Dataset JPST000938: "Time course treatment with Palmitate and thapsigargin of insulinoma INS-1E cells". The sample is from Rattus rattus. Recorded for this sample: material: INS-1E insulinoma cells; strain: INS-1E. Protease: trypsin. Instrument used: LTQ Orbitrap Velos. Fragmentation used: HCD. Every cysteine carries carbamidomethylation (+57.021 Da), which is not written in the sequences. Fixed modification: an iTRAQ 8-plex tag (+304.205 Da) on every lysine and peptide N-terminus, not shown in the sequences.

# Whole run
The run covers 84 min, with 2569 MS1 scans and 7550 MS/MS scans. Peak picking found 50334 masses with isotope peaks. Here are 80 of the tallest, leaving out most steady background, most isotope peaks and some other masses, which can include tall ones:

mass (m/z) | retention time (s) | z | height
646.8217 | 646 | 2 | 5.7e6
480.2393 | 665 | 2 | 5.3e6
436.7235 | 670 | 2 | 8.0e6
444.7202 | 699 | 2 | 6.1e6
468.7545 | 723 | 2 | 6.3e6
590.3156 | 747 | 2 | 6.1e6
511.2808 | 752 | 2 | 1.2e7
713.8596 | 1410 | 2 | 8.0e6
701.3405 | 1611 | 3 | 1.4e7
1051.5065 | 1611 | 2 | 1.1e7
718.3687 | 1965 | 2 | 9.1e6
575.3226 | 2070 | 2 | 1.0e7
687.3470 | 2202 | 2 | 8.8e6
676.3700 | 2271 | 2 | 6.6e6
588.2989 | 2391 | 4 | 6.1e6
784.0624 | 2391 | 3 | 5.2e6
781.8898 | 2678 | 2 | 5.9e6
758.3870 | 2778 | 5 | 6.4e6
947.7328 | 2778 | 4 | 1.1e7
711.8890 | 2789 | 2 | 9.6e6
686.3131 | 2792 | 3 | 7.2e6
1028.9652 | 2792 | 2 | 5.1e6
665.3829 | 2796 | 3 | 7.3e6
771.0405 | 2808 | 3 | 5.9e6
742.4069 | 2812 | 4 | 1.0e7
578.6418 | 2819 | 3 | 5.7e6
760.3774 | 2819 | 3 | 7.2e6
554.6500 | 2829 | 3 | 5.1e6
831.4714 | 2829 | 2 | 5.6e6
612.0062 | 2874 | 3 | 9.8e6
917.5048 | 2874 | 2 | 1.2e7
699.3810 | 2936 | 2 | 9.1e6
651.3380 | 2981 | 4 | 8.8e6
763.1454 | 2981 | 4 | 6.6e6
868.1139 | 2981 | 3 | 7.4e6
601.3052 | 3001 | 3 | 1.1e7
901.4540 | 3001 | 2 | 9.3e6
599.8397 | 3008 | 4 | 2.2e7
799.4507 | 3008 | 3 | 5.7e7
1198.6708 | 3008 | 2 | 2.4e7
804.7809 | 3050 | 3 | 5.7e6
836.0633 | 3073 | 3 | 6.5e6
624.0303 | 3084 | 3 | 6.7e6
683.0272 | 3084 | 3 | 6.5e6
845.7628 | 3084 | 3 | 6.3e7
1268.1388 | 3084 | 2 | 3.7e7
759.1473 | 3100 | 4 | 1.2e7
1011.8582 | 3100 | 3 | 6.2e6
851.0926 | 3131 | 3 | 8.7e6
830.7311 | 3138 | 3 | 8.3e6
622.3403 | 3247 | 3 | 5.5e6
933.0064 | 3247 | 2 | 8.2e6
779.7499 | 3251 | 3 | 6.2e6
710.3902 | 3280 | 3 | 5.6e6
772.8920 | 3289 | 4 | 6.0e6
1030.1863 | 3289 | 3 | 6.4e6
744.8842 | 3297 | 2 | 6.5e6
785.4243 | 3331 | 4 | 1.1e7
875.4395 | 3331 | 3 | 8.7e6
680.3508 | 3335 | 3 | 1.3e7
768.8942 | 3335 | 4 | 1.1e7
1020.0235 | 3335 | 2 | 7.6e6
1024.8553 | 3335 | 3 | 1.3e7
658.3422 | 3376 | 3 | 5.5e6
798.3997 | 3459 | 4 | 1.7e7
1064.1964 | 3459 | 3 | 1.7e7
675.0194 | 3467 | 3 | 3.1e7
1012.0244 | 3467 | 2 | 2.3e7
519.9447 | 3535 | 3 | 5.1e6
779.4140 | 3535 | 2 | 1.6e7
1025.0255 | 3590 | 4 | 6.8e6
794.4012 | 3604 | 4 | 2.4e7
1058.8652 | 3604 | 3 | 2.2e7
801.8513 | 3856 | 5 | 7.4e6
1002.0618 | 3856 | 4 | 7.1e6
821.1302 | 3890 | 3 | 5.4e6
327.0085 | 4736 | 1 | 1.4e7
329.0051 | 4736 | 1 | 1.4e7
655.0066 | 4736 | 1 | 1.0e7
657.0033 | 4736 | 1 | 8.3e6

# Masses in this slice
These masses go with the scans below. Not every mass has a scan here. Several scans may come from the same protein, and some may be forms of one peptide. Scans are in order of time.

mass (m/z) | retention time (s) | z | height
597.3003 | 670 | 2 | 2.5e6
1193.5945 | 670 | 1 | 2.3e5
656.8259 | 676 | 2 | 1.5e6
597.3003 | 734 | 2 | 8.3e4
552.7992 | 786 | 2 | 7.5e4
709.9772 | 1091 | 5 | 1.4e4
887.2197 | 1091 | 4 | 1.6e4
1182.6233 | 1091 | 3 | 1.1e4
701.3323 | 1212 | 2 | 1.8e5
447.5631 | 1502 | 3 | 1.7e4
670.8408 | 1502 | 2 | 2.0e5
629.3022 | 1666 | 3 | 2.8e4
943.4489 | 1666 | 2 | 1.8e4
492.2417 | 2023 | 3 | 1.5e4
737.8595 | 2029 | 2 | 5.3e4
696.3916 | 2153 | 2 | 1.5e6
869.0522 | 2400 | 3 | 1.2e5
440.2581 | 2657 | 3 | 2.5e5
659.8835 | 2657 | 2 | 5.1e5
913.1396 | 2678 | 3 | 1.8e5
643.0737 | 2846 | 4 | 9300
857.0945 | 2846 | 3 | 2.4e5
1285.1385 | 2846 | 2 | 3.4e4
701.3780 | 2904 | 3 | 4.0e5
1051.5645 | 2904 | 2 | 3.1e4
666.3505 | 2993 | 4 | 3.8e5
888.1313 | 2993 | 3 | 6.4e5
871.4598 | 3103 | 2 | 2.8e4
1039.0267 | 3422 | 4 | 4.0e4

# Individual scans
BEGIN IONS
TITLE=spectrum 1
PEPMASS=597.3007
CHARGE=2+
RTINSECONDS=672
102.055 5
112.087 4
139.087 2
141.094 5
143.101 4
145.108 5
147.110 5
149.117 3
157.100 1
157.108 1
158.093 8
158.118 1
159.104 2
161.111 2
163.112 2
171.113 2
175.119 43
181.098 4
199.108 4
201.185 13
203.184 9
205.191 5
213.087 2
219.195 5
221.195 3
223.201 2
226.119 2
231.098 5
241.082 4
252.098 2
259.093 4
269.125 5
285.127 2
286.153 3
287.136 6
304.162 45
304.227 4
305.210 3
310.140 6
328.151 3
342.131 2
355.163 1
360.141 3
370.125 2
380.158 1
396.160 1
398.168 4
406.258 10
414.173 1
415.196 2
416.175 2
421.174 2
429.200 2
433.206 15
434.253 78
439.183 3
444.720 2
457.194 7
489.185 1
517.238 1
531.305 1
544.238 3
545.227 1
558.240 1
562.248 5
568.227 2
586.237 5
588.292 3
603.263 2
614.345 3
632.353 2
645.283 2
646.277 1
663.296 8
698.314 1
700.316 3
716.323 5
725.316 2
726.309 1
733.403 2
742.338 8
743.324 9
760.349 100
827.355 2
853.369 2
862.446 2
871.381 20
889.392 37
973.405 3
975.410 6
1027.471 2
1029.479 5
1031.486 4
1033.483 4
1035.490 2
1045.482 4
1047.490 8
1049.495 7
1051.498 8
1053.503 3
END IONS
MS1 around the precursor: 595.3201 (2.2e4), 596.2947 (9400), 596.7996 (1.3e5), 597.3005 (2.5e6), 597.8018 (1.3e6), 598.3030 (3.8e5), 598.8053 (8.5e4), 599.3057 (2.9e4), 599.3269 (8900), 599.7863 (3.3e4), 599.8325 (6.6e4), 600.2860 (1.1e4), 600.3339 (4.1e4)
Suggested sequence: EPTEEER
Conf.: 0.99
Lower-ranked matches: n/a
Interpreted peaks: 102.06 imm(E) | 112.09 imm(R-NH3) | 157.11 y1-H2O+ | 158.09 y1-NH3+ | 171.11 PT-CO internal | 175.12 y1+ | 181.10 PT-H2O internal | 199.11 PT internal | 213.09 TE-H2O internal | 231.10 TE internal | 241.08 EE-H2O internal | 259.09 EE internal | 286.15 y2-H2O+ | 287.14 y2-NH3+ | 304.16 y2+ | 305.21 intact tag | 310.14 PTE-H2O internal | 328.15 PTE internal | 342.13 TEE-H2O internal | 360.14 TEE internal | 406.26 a1+ | 415.20 y3-H2O+ | 416.18 y3-NH3+ | 433.21 y3+ | 434.25 b1+ | 457.19 PTEE internal | 489.19 TEEE internal | 531.31 b2+ | 544.24 y4-H2O+ | 545.23 y4-NH3+ | 562.25 y4+ | 586.24 PTEEE internal | 588.29 parent-H2O++ | 614.35 b3-H2O+ | 632.35 b3+ | 645.28 y5-H2O+ | 646.28 y5-H2O+ isotope | 663.30 y5+ | 742.34 y6-H2O+ | 743.32 y6-NH3+ | 760.35 y6+

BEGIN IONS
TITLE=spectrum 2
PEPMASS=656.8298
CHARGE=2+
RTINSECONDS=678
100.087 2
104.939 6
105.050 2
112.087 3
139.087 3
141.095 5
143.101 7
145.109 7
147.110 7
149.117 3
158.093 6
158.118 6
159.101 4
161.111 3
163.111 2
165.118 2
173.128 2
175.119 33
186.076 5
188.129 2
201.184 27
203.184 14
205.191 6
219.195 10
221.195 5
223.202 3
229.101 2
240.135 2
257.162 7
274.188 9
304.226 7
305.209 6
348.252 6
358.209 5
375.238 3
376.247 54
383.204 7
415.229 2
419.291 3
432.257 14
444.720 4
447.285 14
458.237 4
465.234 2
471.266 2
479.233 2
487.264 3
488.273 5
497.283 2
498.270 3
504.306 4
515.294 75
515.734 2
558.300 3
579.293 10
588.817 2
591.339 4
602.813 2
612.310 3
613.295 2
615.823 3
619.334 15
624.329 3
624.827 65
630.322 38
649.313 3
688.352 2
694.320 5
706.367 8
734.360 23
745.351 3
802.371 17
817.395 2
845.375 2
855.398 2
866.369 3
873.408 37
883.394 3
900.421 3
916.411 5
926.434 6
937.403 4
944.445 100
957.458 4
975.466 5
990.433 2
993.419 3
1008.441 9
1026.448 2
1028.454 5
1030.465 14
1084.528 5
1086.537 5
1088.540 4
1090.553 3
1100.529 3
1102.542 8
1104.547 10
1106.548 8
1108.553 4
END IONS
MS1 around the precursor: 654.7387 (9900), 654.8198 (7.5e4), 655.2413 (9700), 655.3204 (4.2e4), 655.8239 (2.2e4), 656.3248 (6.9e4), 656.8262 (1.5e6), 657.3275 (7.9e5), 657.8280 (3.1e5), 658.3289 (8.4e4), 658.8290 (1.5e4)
Suggested sequence: AAGDDM(ox)GTVR
Conf.: 0.90
Lower-ranked matches: n/a
Interpreted peaks: 112.09 imm(R-NH3) | 158.09 y1-NH3+ | 175.12 y1+ | 257.16 y2-NH3+ | 274.19 y2+ | 305.21 intact tag | 348.25 a1+ | 358.21 y3-NH3+ | 375.24 y3+ | 376.25 b1+ | 415.23 y4-NH3+ | 419.29 a2+ | 432.26 y4+ | 447.29 b2+ | 504.31 b3+ | 515.29 y5-CH4SO+ | 579.29 y5+ | 591.34 a4+ | 619.33 b4+ | 624.83 parent-CH4SO++ | 630.32 y6-CH4SO+ | 694.32 y6+ | 706.37 a5+ | 734.36 b5+ | 745.35 y7-CH4SO+ | 802.37 y8-CH4SO+ | 817.40 b6-CH4SO+ | 866.37 y8+ | 873.41 y9-CH4SO+ | 937.40 y9+ | 975.47 b8-CH4SO+

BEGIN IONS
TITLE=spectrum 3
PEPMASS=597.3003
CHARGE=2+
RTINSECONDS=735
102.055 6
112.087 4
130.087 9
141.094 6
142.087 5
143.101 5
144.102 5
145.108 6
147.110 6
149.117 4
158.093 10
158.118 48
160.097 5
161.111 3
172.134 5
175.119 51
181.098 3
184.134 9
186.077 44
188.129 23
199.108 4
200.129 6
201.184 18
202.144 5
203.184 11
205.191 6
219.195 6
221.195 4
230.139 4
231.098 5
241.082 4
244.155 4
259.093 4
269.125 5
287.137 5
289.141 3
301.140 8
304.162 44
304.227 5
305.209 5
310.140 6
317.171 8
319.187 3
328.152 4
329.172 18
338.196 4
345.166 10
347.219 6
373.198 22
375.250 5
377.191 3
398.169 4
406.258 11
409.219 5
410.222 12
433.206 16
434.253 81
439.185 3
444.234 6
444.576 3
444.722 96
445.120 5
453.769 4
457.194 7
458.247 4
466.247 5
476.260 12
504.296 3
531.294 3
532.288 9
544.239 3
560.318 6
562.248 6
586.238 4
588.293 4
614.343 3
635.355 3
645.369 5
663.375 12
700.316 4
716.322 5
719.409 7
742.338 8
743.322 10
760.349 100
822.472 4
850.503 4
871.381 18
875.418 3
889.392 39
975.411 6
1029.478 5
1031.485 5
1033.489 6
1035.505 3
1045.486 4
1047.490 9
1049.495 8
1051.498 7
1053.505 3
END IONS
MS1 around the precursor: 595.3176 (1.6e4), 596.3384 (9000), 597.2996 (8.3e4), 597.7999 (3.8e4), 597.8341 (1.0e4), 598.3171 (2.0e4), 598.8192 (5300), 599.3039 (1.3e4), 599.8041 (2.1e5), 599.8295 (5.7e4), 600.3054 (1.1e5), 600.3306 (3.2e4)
The same precursor as scan 1. Shared peaks include scan 1's b1+, y1+, y2+, y3+, y4+ and y6+.
Suggested sequence: EPTEEER
Conf.: 0.99
Lower-ranked matches: n/a
Interpreted peaks: 102.06 imm(E) | 112.09 imm(R-NH3) | 158.09 y1-NH3+ | 175.12 y1+ | 287.14 y2-NH3+ | 304.16 y2+ | 305.21 intact tag | 310.14 PTE-H2O internal | 328.15 PTE internal | 406.26 a1+ | 433.21 y3+ | 434.25 b1+ | 457.19 PTEE internal | 544.24 y4-H2O+ | 562.25 y4+ | 586.24 PTEEE internal | 588.29 parent-H2O++ | 614.34 b3-H2O+ | 742.34 y6-H2O+ | 743.32 y6-NH3+ | 760.35 y6+

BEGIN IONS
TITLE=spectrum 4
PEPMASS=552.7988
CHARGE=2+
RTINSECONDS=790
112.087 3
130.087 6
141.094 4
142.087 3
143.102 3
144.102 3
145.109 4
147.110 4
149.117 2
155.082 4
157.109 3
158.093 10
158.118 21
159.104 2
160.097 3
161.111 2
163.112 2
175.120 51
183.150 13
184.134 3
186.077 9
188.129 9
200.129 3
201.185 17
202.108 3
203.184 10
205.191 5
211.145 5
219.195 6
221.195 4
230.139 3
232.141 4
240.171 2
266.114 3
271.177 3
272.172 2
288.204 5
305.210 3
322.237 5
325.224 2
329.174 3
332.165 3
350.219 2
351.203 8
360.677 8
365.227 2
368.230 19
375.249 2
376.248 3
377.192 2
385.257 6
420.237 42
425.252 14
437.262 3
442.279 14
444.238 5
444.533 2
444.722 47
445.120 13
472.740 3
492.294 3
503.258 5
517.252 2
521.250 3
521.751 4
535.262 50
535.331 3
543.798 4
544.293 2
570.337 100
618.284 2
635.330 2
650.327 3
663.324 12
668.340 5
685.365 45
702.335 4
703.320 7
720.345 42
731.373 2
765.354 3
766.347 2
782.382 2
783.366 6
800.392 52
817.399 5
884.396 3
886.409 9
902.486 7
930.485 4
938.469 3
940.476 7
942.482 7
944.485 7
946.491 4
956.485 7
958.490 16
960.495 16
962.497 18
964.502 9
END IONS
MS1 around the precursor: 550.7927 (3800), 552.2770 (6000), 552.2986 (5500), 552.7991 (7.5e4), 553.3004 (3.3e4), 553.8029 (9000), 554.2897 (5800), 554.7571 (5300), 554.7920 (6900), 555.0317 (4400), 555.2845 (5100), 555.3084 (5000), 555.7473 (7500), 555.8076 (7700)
Suggested sequence: DDQGPIR
Conf.: 0.99
Lower-ranked matches: n/a
Interpreted peaks: 112.09 imm(R-NH3) | 155.08 GP internal | 157.11 y1-H2O+ | 158.09 y1-NH3+ | 175.12 y1+ | 183.15 PI-CO internal | 211.15 PI internal | 271.18 y2-NH3+ | 288.20 y2+ | 305.21 intact tag | 368.23 y3-NH3+ | 385.26 y3+ | 420.24 b1+ | 425.25 y4-NH3+ | 442.28 y4+ | 517.25 b2-H2O+ | 535.26 b2+ | 543.80 parent-H2O++ | 544.29 parent-NH3++ | 570.34 y5+ | 635.33 a3+ | 663.32 b3+ | 668.34 y6-NH3+ | 685.37 y6+ | 702.34 b4-H2O+ | 703.32 b4-NH3+ | 720.35 b4+ | 817.40 b5+ | 902.49 a6+ | 930.49 b6+

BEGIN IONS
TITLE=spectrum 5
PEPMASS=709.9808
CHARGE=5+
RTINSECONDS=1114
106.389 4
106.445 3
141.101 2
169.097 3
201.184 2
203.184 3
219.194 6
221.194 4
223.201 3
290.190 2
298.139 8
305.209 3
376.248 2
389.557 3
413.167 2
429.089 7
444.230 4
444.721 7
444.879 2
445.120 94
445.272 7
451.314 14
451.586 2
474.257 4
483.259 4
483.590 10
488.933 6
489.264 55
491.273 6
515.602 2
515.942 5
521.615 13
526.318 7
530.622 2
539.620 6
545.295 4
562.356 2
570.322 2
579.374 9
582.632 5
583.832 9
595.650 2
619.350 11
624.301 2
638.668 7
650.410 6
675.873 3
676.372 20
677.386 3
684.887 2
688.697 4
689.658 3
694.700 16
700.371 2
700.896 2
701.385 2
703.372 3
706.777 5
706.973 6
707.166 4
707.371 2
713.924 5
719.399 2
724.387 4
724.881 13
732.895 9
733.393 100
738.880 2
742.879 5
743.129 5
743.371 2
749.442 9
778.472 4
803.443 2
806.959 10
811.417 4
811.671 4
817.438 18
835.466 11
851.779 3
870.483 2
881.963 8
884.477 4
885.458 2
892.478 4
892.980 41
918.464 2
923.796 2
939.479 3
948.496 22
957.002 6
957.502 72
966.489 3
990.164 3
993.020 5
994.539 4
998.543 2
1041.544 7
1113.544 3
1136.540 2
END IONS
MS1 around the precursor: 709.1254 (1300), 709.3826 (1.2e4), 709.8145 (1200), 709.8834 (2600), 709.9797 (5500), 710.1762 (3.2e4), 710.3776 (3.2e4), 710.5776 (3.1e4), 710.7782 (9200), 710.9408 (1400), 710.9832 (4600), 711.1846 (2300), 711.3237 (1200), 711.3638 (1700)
Suggested sequence: ADAGKDANNPAENGDAKTDQAQK
Conf.: 0.99
Lower-ranked matches: n/a
Interpreted peaks: 141.10 PA-CO internal | 169.10 PA internal | 290.19 y2++ | 298.14 PAE internal | 305.21 intact tag | 376.25 b1+ | 451.31 y1+ | 489.26 y6-NH3++ | 491.27 b2+ | 526.32 b5++ | 579.37 y2+ | 583.83 b6++ | 650.41 y3+ | 676.37 b8++ | 713.92 y7++ | 724.39 b9-H2O++ | 724.88 b9-NH3++ | 733.39 b9++ | 749.44 y8++ | 778.47 y4+ | 806.96 y9++ | 817.44 b11++ | 835.47 y10++ | 881.96 b12++ | 892.48 y11++ | 948.50 y12-NH3++ | 957.00 y12++ | 994.54 y6+

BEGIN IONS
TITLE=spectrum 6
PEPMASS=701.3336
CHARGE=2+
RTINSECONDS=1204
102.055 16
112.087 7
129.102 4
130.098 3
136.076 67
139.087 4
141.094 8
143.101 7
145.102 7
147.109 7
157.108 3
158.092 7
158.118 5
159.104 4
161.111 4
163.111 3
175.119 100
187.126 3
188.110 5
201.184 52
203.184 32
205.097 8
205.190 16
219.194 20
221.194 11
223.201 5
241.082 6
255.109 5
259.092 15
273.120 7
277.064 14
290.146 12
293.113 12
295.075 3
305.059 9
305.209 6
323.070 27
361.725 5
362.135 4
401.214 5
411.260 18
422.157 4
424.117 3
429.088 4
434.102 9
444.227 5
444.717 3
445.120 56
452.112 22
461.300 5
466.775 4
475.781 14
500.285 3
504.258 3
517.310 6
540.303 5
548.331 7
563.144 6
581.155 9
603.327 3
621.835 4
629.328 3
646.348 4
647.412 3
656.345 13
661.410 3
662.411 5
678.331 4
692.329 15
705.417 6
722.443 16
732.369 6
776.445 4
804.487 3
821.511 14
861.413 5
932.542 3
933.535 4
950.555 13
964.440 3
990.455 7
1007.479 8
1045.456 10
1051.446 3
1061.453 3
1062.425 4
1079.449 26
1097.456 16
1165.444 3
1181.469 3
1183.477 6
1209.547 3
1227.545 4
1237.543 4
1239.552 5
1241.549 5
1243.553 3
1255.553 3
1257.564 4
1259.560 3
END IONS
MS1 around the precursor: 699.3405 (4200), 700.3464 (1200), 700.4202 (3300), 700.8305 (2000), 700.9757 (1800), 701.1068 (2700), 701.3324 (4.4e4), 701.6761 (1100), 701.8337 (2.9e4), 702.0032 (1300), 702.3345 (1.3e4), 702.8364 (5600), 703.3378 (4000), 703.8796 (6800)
Suggested sequence: unassigned

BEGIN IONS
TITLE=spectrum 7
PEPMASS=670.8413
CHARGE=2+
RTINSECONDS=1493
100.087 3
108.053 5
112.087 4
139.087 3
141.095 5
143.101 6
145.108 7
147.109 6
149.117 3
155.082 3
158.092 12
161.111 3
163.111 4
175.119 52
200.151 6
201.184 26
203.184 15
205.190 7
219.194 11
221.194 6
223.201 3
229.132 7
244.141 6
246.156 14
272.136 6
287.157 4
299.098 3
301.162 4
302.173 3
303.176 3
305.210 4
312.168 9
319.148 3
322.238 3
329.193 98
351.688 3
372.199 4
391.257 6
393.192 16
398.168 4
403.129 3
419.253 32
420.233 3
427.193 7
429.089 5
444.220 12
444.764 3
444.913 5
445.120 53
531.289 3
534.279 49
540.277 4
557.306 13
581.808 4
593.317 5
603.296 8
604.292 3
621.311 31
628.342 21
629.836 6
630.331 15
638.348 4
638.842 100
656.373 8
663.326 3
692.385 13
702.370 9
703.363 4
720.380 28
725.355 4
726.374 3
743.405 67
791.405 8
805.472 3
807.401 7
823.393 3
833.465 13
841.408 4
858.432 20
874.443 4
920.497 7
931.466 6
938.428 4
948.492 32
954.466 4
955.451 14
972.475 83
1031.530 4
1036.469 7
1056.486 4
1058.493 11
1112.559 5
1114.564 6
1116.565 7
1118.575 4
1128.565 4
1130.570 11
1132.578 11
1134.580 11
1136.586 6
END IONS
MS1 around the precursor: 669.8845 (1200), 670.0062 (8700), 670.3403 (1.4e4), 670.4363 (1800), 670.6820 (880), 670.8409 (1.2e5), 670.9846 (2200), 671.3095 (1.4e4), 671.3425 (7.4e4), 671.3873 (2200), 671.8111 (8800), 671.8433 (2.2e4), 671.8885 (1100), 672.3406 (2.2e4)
Suggested sequence: NDSVLDM(ox)AR
Conf.: 0.99
Lower-ranked matches: n/a
Interpreted peaks: 112.09 imm(R-NH3) | 158.09 y1-NH3+ | 175.12 y1+ | 229.13 y2-NH3+ | 246.16 y2+ | 305.21 intact tag | 329.19 y3-CH4SO+ | 351.69 y6-H2O++ | 391.26 a1+ | 393.19 y3+ | 419.25 b1+ | 444.22 y4-CH4SO+ | 534.28 b2+ | 557.31 y5-CH4SO+ | 593.32 a3+ | 603.30 b3-H2O+ | 604.29 b3-NH3+ | 621.31 b3+ | 638.84 parent-CH4SO++ | 656.37 y6-CH4SO+ | 692.39 a4+ | 702.37 b4-H2O+ | 703.36 b4-NH3+ | 720.38 b4+ | 743.41 y7-CH4SO+ | 805.47 a5+ | 807.40 y7+ | 833.47 b5+ | 858.43 y8-CH4SO+ | 920.50 a6+ | 931.47 b6-NH3+ | 948.49 b6+ | 1031.53 b7-CH4SO+

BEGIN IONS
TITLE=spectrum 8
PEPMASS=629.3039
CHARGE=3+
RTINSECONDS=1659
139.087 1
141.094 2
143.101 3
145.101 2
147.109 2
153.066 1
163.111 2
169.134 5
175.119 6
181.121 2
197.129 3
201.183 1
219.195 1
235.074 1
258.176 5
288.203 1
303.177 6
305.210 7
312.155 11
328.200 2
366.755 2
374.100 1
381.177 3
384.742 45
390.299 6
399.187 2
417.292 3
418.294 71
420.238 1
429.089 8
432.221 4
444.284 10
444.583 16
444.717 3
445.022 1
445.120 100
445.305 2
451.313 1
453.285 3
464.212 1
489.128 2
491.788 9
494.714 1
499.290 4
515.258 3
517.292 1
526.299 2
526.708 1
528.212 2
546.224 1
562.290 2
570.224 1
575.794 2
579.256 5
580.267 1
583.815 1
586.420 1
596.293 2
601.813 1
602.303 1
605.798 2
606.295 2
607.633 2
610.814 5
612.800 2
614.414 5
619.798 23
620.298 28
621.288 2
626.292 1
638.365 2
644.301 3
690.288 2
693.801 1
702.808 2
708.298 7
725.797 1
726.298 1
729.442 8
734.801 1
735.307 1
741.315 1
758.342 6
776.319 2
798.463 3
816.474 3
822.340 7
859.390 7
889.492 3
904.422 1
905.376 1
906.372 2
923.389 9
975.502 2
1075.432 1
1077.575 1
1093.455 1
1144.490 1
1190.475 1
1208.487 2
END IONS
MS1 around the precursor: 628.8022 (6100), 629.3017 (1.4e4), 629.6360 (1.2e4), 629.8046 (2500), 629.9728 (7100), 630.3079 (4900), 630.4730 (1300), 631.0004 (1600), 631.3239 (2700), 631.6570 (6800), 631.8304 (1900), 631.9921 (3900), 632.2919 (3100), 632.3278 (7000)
Suggested sequence: IPVDSM(ox)TNEM(ox)EQR
Conf.: 0.99
Lower-ranked matches: n/a
Interpreted peaks: 175.12 y1+ | 303.18 y2+ | 305.21 intact tag | 312.16 PVD internal | 390.30 a1+ | 399.19 PVDS internal | 418.29 b1+ | 432.22 y3+ | 515.26 y4-CH4SO+ | 526.71 y8-H2O++ | 546.22 PVDSM(ox) internal | 570.22 y9-H2O++ | 579.26 y4+ | 580.27 y4+ isotope | 586.42 a3+ | 614.41 b3+ | 644.30 y5-CH4SO+ | 690.29 y5-H2O+ | 702.81 y12-CH4SO++ | 708.30 y5+ | 725.80 y12-H2O++ | 726.30 y12-NH3++ | 729.44 b4+ | 734.80 y12++ | 735.31 y12++ isotope | 758.34 y6-CH4SO+ | 798.46 b5-H2O+ | 816.47 b5+ | 822.34 y6+ | 859.39 y7-CH4SO+ | 905.38 y7-H2O+ | 906.37 y7-NH3+ | 923.39 y7+ | 1093.46 y9-CH4SO+ | 1208.49 y10-CH4SO+

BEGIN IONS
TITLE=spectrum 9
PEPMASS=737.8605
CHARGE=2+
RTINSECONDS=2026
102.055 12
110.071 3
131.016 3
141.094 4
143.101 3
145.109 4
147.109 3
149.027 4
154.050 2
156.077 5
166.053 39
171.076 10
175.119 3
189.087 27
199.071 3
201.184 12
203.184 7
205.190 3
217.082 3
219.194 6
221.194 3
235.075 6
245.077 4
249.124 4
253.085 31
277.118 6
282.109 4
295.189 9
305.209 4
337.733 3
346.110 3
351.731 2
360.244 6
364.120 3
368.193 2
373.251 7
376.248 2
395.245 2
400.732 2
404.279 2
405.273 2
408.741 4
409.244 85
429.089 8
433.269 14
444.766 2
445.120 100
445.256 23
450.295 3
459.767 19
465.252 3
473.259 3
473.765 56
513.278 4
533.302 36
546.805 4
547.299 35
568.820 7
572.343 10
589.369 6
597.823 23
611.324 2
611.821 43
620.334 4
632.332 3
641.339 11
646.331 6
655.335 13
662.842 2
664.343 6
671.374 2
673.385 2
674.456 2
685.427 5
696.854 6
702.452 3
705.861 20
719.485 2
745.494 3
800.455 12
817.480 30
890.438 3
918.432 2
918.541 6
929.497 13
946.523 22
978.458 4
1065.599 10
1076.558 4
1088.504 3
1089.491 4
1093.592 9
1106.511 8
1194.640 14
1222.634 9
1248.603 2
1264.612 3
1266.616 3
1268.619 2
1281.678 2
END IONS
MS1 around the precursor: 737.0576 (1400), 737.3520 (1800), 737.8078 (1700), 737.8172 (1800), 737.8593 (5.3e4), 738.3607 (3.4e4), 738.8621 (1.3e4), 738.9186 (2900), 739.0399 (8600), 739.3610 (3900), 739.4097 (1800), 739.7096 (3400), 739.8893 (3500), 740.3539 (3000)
Suggested sequence: QRIDEFESM(ox)
Conf.: 0.99
Lower-ranked matches: n/a
Interpreted peaks: 102.06 imm(E) | 166.05 y1+ | 189.09 y2-CH4SO+ | 199.07 ES-H2O internal | 217.08 ES internal | 235.08 y2-H2O+ | 245.08 DE internal | 249.12 EF-CO internal | 253.09 y2+ | 277.12 EF internal | 305.21 intact tag | 364.12 y3-H2O+ | 400.73 b4-NH3++ | 405.27 a1+ | 409.24 b4++ | 433.27 b1+ | 465.25 b5-NH3++ | 473.77 b5++ | 547.30 b6++ | 572.34 b2-NH3+ | 589.37 b2+ | 611.82 b7++ | 646.33 b8-H2O++ | 655.34 b8++ | 674.46 a3+ | 685.43 b3-NH3+ | 702.45 b3+ | 705.86 parent-CH4SO++ | 800.46 b4-NH3+ | 817.48 b4+ | 929.50 b5-NH3+ | 946.52 b5+ | 978.46 y8-CH4SO+ | 1065.60 a6+ | 1076.56 b6-NH3+ | 1093.59 b6+ | 1194.64 a7+ | 1222.63 b7+

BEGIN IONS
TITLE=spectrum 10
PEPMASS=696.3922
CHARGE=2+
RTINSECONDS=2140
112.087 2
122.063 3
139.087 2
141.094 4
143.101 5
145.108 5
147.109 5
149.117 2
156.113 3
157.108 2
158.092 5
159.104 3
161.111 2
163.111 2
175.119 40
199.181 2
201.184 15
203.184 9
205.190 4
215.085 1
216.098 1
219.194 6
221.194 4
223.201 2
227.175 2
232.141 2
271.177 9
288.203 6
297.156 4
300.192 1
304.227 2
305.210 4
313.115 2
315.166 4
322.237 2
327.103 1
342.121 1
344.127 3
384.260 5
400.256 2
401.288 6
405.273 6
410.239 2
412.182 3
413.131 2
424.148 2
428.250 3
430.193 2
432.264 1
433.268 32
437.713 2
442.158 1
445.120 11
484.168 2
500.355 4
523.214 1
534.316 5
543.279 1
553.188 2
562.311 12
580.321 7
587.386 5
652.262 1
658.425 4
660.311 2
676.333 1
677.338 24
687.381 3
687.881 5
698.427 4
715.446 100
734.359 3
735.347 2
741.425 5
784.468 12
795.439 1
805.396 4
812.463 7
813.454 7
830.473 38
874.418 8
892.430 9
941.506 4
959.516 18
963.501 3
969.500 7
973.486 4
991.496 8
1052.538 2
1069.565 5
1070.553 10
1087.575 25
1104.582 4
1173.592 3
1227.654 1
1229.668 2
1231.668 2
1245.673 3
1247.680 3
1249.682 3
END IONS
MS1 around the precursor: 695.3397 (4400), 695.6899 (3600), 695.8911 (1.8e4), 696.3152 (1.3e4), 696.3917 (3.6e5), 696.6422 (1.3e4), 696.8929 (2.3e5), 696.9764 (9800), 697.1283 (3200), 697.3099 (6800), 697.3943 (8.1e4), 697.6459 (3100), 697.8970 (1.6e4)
Suggested sequence: QQPAGRAGFR
Conf.: 0.50
Lower-ranked matches: EQGESRILR [0.10]
Different peptides fit this precursor.
Interpreted peaks (top candidate): 112.09 imm(R-NH3) | 157.11 y1-H2O+ | 158.09 y1-NH3+ | 175.12 y1+ | 305.21 intact tag | 405.27 a1+ | 433.27 b1+ | 687.38 parent-H2O++ | 687.88 parent-NH3++ | 959.52 y9+

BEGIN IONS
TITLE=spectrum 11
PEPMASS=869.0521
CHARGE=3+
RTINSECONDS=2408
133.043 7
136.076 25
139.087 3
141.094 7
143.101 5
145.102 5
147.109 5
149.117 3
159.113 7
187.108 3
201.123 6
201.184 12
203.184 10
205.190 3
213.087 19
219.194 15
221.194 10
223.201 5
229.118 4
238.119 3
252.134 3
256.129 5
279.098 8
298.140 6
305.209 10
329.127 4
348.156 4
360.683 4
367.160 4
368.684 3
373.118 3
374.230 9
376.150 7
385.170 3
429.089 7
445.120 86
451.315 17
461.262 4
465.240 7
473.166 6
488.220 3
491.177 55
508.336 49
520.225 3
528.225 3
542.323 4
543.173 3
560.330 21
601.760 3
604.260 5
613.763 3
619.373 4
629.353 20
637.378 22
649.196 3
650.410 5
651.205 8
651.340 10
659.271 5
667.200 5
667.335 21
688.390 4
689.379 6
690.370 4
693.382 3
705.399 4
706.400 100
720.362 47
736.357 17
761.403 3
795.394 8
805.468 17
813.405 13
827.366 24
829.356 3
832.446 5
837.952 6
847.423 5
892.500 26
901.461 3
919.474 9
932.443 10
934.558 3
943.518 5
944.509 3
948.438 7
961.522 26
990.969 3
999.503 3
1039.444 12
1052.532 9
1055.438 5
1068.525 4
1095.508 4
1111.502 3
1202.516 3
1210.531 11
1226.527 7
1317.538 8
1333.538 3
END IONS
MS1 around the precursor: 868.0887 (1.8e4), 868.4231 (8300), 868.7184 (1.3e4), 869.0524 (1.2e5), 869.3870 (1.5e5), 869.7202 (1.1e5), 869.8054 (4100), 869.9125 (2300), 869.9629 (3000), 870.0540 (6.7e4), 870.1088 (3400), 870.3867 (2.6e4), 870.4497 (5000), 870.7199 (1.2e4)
Suggested sequence: none found

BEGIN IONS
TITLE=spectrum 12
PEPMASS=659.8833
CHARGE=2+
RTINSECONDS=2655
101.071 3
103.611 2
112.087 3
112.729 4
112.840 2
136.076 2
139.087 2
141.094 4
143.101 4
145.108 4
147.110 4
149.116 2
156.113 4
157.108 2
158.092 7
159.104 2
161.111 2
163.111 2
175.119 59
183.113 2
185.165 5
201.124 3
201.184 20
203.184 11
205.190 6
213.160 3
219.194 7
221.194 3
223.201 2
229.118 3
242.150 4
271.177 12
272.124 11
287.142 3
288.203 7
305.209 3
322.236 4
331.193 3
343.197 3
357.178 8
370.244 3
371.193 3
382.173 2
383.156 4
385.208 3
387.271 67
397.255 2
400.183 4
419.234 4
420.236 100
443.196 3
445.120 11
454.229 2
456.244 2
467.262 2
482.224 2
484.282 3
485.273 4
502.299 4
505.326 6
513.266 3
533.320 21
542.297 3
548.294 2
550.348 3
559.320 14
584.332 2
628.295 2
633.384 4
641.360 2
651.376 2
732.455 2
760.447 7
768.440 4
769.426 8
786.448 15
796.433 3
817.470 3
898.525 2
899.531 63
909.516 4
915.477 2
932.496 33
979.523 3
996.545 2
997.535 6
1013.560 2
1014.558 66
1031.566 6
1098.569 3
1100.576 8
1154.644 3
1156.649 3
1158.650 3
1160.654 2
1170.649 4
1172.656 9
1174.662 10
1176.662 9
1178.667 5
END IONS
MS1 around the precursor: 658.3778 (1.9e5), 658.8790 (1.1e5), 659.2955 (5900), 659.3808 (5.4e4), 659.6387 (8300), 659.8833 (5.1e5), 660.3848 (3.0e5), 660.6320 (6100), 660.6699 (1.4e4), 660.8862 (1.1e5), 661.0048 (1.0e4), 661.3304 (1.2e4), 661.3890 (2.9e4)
Suggested sequence: DIQVGDVIR
Conf.: 0.99
Lower-ranked matches: n/a
Interpreted peaks: 101.07 imm(Q) | 112.09 imm(R-NH3) | 157.11 y1-H2O+ | 158.09 y1-NH3+ | 175.12 y1+ | 185.17 VI-CO internal | 213.16 VI internal | 242.15 IQ internal | 271.18 y2-NH3+ | 272.12 VGD internal | 288.20 y2+ | 305.21 intact tag | 370.24 y3-NH3+ | 371.19 VGDV internal | 385.21 GDVI internal | 387.27 y3+ | 400.18 QVGD internal | 420.24 b1+ | 484.28 y4-H2O+ | 485.27 y4-NH3+ | 502.30 y4+ | 505.33 a2+ | 533.32 b2+ | 542.30 y5-NH3+ | 559.32 y5+ | 633.38 a3+ | 641.36 y6-NH3+ | 651.38 parent-NH3++ | 732.46 a4+ | 760.45 b4+ | 768.44 y7-H2O+ | 769.43 y7-NH3+ | 786.45 y7+ | 817.47 b5+ | 899.53 y8+ | 915.48 b6-NH3+ | 932.50 b6+ | 1013.56 b7-H2O+ | 1031.57 b7+

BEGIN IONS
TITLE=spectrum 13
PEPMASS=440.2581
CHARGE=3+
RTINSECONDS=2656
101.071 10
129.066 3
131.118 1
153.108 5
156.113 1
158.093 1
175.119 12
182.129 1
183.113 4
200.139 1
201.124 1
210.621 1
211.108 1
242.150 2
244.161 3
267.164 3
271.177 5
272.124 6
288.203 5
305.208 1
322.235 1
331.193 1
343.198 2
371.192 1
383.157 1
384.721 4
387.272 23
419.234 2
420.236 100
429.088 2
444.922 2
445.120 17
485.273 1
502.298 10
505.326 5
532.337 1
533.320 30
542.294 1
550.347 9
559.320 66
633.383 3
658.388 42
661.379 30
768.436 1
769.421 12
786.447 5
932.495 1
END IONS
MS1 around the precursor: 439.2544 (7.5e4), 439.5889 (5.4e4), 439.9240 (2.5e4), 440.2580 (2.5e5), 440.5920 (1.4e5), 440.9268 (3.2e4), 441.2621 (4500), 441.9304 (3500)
The same neutral mass as scan 12, at another charge and at about the same time. Recurring here: that scan's b2+, b6+, y1+, y2+, y3+, y4+, y5+ and y7+.
Suggested sequence: DIQVGDVIR
Conf.: 0.99
Lower-ranked matches: n/a
Interpreted peaks: 101.07 imm(Q) | 158.09 y1-NH3+ | 175.12 y1+ | 242.15 IQ internal | 271.18 y2-NH3+ | 272.12 VGD internal | 288.20 y2+ | 305.21 intact tag | 371.19 VGDV internal | 384.72 y7-H2O++ | 387.27 y3+ | 420.24 b1+ | 485.27 y4-NH3+ | 502.30 y4+ | 505.33 a2+ | 533.32 b2+ | 542.29 y5-NH3+ | 559.32 y5+ | 633.38 a3+ | 658.39 y6+ | 661.38 b3+ | 768.44 y7-H2O+ | 769.42 y7-NH3+ | 786.45 y7+ | 932.50 b6+

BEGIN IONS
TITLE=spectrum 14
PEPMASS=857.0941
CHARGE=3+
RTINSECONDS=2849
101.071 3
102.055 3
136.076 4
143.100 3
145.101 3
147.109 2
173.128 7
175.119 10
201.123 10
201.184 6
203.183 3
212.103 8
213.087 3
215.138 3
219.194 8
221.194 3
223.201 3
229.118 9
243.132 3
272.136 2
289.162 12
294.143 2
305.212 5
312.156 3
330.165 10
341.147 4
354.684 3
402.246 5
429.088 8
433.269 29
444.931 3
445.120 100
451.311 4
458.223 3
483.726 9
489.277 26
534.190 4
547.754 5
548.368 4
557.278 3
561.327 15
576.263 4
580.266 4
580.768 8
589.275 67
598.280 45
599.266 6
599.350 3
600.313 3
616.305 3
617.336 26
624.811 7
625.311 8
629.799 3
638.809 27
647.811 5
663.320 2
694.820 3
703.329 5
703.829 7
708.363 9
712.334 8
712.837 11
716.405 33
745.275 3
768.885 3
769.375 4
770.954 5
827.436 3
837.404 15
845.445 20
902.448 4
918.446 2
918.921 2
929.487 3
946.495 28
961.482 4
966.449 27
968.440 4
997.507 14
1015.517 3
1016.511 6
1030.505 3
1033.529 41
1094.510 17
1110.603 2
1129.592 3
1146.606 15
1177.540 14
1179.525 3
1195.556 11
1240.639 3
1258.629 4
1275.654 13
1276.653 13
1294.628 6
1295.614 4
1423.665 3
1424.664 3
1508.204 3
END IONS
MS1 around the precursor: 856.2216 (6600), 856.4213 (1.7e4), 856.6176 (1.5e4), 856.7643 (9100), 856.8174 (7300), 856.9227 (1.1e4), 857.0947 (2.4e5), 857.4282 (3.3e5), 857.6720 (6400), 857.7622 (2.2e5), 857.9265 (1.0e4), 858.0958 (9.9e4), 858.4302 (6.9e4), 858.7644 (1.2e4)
Suggested sequence: QQM(ox)EEQTVELSTEVQSLNR
Conf.: 0.99
Lower-ranked matches: n/a
Interpreted peaks: 101.07 imm(Q) | 102.06 imm(E) | 173.13 TV-CO internal | 175.12 y1+ | 201.12 TV internal | 215.14 EL-CO internal | 229.12 VE internal | 243.13 EL internal | 272.14 y2-NH3+ | 289.16 y2+ | 305.21 intact tag | 312.16 TVE-H2O internal | 330.17 TVE internal | 402.25 y3+ | 433.27 b1+ | 458.22 EQTV internal | 489.28 y4+ | 534.19 QM(ox)EE internal | 561.33 b2+ | 600.31 y5-NH3+ | 617.34 y5+ | 708.36 b3+ | 716.41 y6+ | 827.44 y7-H2O+ | 837.40 b4+ | 845.45 y7+ | 902.45 b5-CH4SO+ | 946.50 y8+ | 966.45 b5+ | 1015.52 y9-H2O+ | 1030.51 b6-CH4SO+ | 1033.53 y9+ | 1094.51 b6+ | 1129.59 y10-NH3+ | 1146.61 y10+ | 1177.54 b7-H2O+ | 1195.56 b7+ | 1258.63 y11-NH3+ | 1275.65 y11+ | 1276.65 y11+ isotope | 1294.63 b8+ | 1295.61 b8+ isotope | 1423.67 b9+ | 1424.66 b9+ isotope

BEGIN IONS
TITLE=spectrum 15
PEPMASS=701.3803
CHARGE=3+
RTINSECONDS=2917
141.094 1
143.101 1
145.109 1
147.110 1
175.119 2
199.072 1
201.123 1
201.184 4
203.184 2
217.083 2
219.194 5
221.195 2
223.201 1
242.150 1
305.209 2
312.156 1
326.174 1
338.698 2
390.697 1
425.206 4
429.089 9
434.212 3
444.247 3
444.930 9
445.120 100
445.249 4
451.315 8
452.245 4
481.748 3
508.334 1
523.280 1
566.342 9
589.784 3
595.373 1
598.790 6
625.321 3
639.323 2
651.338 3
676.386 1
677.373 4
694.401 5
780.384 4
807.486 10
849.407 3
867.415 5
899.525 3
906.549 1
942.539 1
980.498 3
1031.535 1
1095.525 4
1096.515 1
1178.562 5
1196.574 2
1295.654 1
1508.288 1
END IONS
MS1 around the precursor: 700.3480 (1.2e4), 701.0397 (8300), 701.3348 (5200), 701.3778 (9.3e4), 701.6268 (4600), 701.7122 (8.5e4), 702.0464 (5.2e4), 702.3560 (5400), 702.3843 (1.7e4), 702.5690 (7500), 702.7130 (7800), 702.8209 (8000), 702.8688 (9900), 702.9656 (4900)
Suggested sequence: M(ox)AQESLDTVLQDK
Conf.: 0.99
Lower-ranked matches: n/a
Interpreted peaks: 305.21 intact tag | 338.70 y3-H2O++ | 451.32 y1+ | 452.25 b1+ | 523.28 b2+ | 566.34 y2+ | 651.34 b3+ | 676.39 y3-H2O+ | 677.37 y3-NH3+ | 694.40 y3+ | 780.38 b4+ | 807.49 y4+ | 849.41 b5-H2O+ | 867.42 b5+ | 906.55 y5+ | 980.50 b6+ | 1031.54 b7-CH4SO+ | 1095.53 b7+ | 1096.52 b7+ isotope | 1178.56 b8-H2O+ | 1196.57 b8+ | 1295.65 b9+

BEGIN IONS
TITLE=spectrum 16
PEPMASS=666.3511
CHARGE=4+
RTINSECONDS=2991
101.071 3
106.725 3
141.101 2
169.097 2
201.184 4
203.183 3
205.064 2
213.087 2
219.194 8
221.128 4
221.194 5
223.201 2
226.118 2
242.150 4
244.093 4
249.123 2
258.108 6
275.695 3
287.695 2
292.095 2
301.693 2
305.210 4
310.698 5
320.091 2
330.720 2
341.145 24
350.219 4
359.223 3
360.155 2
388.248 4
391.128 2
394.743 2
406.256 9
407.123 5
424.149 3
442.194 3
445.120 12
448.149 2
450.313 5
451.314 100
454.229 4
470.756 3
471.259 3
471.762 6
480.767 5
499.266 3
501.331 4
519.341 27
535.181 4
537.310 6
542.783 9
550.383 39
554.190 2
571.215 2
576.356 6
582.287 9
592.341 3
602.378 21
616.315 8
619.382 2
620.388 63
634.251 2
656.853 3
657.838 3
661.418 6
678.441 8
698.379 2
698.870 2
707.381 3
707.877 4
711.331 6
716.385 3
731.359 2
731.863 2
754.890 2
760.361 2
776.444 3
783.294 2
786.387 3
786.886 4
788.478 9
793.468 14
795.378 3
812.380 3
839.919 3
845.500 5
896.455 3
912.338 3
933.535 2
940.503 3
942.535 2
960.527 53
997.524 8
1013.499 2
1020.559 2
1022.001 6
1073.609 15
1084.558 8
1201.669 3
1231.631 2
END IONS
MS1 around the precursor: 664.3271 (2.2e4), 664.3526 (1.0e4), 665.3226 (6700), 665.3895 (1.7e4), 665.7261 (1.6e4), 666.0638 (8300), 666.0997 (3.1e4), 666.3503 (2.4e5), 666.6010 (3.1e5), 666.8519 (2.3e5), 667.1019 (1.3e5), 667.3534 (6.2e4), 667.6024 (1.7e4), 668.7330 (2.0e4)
Suggested sequence: TLTPAGDLQETFSGM(ox)DQVK
Conf.: 0.99
Lower-ranked matches: n/a
Interpreted peaks: 101.07 imm(Q) | 141.10 PA-CO internal | 169.10 PA internal | 205.06 GM(ox) internal | 221.13 TF-CO internal | 226.12 PAG internal | 242.15 LQ internal | 244.09 DQ internal | 249.12 TF internal | 258.11 QE internal | 275.70 y2++ | 292.10 SGM(ox) internal | 305.21 intact tag | 320.09 GM(ox)D internal | 341.15 PAGD internal | 391.13 M(ox)DQ internal | 406.26 b1+ | 407.12 SGM(ox)D internal | 448.15 GM(ox)DQ internal | 451.31 y1+ | 454.23 PAGDL internal | 470.76 y5++ | 471.26 y5++ isotope | 499.27 y6++ | 501.33 b2-H2O+ | 519.34 b2+ | 542.78 y7++ | 550.38 y2+ | 582.29 PAGDLQ internal | 602.38 b3-H2O+ | 616.32 y8++ | 620.39 b3+ | 657.84 y9-H2O++ | 661.42 y3-NH3+ | 678.44 y3+ | 731.36 y10++ | 731.86 y10++ isotope | 776.44 y4-NH3+ | 786.39 y11-H2O++ | 786.89 y11-H2O++ isotope | 788.48 b5+ | 793.47 y4+ | 845.50 b6+ | 933.54 y6-CH4SO+ | 940.50 y5+ | 960.53 b7+ | 997.52 y6+ | 1020.56 y7-CH4SO+ | 1022.00 y16++ | 1073.61 b8+ | 1084.56 y7+ | 1201.67 b9+ | 1231.63 y8+

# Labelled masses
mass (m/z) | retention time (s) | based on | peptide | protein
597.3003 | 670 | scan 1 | EPTEEER | Eif4h
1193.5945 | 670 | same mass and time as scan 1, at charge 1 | EPTEEER | Eif4h
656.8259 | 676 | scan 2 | AAGDDM(ox)GTVR | Stk4
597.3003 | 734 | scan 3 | EPTEEER | Eif4h
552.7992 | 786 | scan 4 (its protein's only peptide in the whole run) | DDQGPIR | Scyl1 (rests on one peptide)
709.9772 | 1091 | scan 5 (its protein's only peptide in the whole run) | ADAGKDANNPAENGDAKTDQAQK | Non-histone chromosomal protein HMG-17 (A0A8I6AC51) (rests on one peptide)
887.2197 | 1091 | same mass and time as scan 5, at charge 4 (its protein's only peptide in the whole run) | ADAGKDANNPAENGDAKTDQAQK | Non-histone chromosomal protein HMG-17 (A0A8I6AC51) (rests on one peptide)
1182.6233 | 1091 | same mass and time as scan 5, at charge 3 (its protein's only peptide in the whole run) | ADAGKDANNPAENGDAKTDQAQK | Non-histone chromosomal protein HMG-17 (A0A8I6AC51) (rests on one peptide)
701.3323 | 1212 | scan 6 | unassigned | -
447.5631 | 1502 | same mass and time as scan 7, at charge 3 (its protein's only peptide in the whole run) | NDSVLDM(ox)AR | Birc6 (rests on one peptide)
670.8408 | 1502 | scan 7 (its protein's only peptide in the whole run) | NDSVLDM(ox)AR | Birc6 (rests on one peptide)
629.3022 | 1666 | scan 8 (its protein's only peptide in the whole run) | IPVDSM(ox)TNEM(ox)EQR | Ints7 (rests on one peptide)
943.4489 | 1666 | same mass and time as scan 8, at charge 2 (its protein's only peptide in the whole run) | IPVDSM(ox)TNEM(ox)EQR | Ints7 (rests on one peptide)
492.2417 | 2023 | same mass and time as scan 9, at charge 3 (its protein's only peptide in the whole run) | QRIDEFESM(ox) | Ermn (or a close relative) (rests on one peptide)
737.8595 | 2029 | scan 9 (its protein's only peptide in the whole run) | QRIDEFESM(ox) | Ermn (or a close relative) (rests on one peptide)
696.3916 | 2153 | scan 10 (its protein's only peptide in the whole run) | QQPAGRAGFR (uncertain) | Elavl2, if the peptide is right (rests on one peptide)
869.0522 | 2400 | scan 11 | unassigned | -
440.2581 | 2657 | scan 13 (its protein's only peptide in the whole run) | DIQVGDVIR | Atp8b1 (rests on one peptide)
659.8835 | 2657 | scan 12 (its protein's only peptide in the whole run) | DIQVGDVIR | Atp8b1 (rests on one peptide)
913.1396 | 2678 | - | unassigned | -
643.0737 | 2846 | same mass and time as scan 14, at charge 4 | QQM(ox)EEQTVELSTEVQSLNR | Rad50
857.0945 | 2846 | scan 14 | QQM(ox)EEQTVELSTEVQSLNR | Rad50
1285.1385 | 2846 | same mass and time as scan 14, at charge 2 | QQM(ox)EEQTVELSTEVQSLNR | Rad50
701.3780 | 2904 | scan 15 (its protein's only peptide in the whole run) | M(ox)AQESLDTVLQDK | Sugp2 (rests on one peptide)
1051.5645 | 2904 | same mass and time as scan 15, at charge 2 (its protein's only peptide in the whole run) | M(ox)AQESLDTVLQDK | Sugp2 (rests on one peptide)
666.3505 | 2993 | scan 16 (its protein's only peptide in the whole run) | TLTPAGDLQETFSGM(ox)DQVK | Pitrm1 (rests on one peptide)
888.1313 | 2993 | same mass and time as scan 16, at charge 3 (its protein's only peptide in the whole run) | TLTPAGDLQETFSGM(ox)DQVK | Pitrm1 (rests on one peptide)
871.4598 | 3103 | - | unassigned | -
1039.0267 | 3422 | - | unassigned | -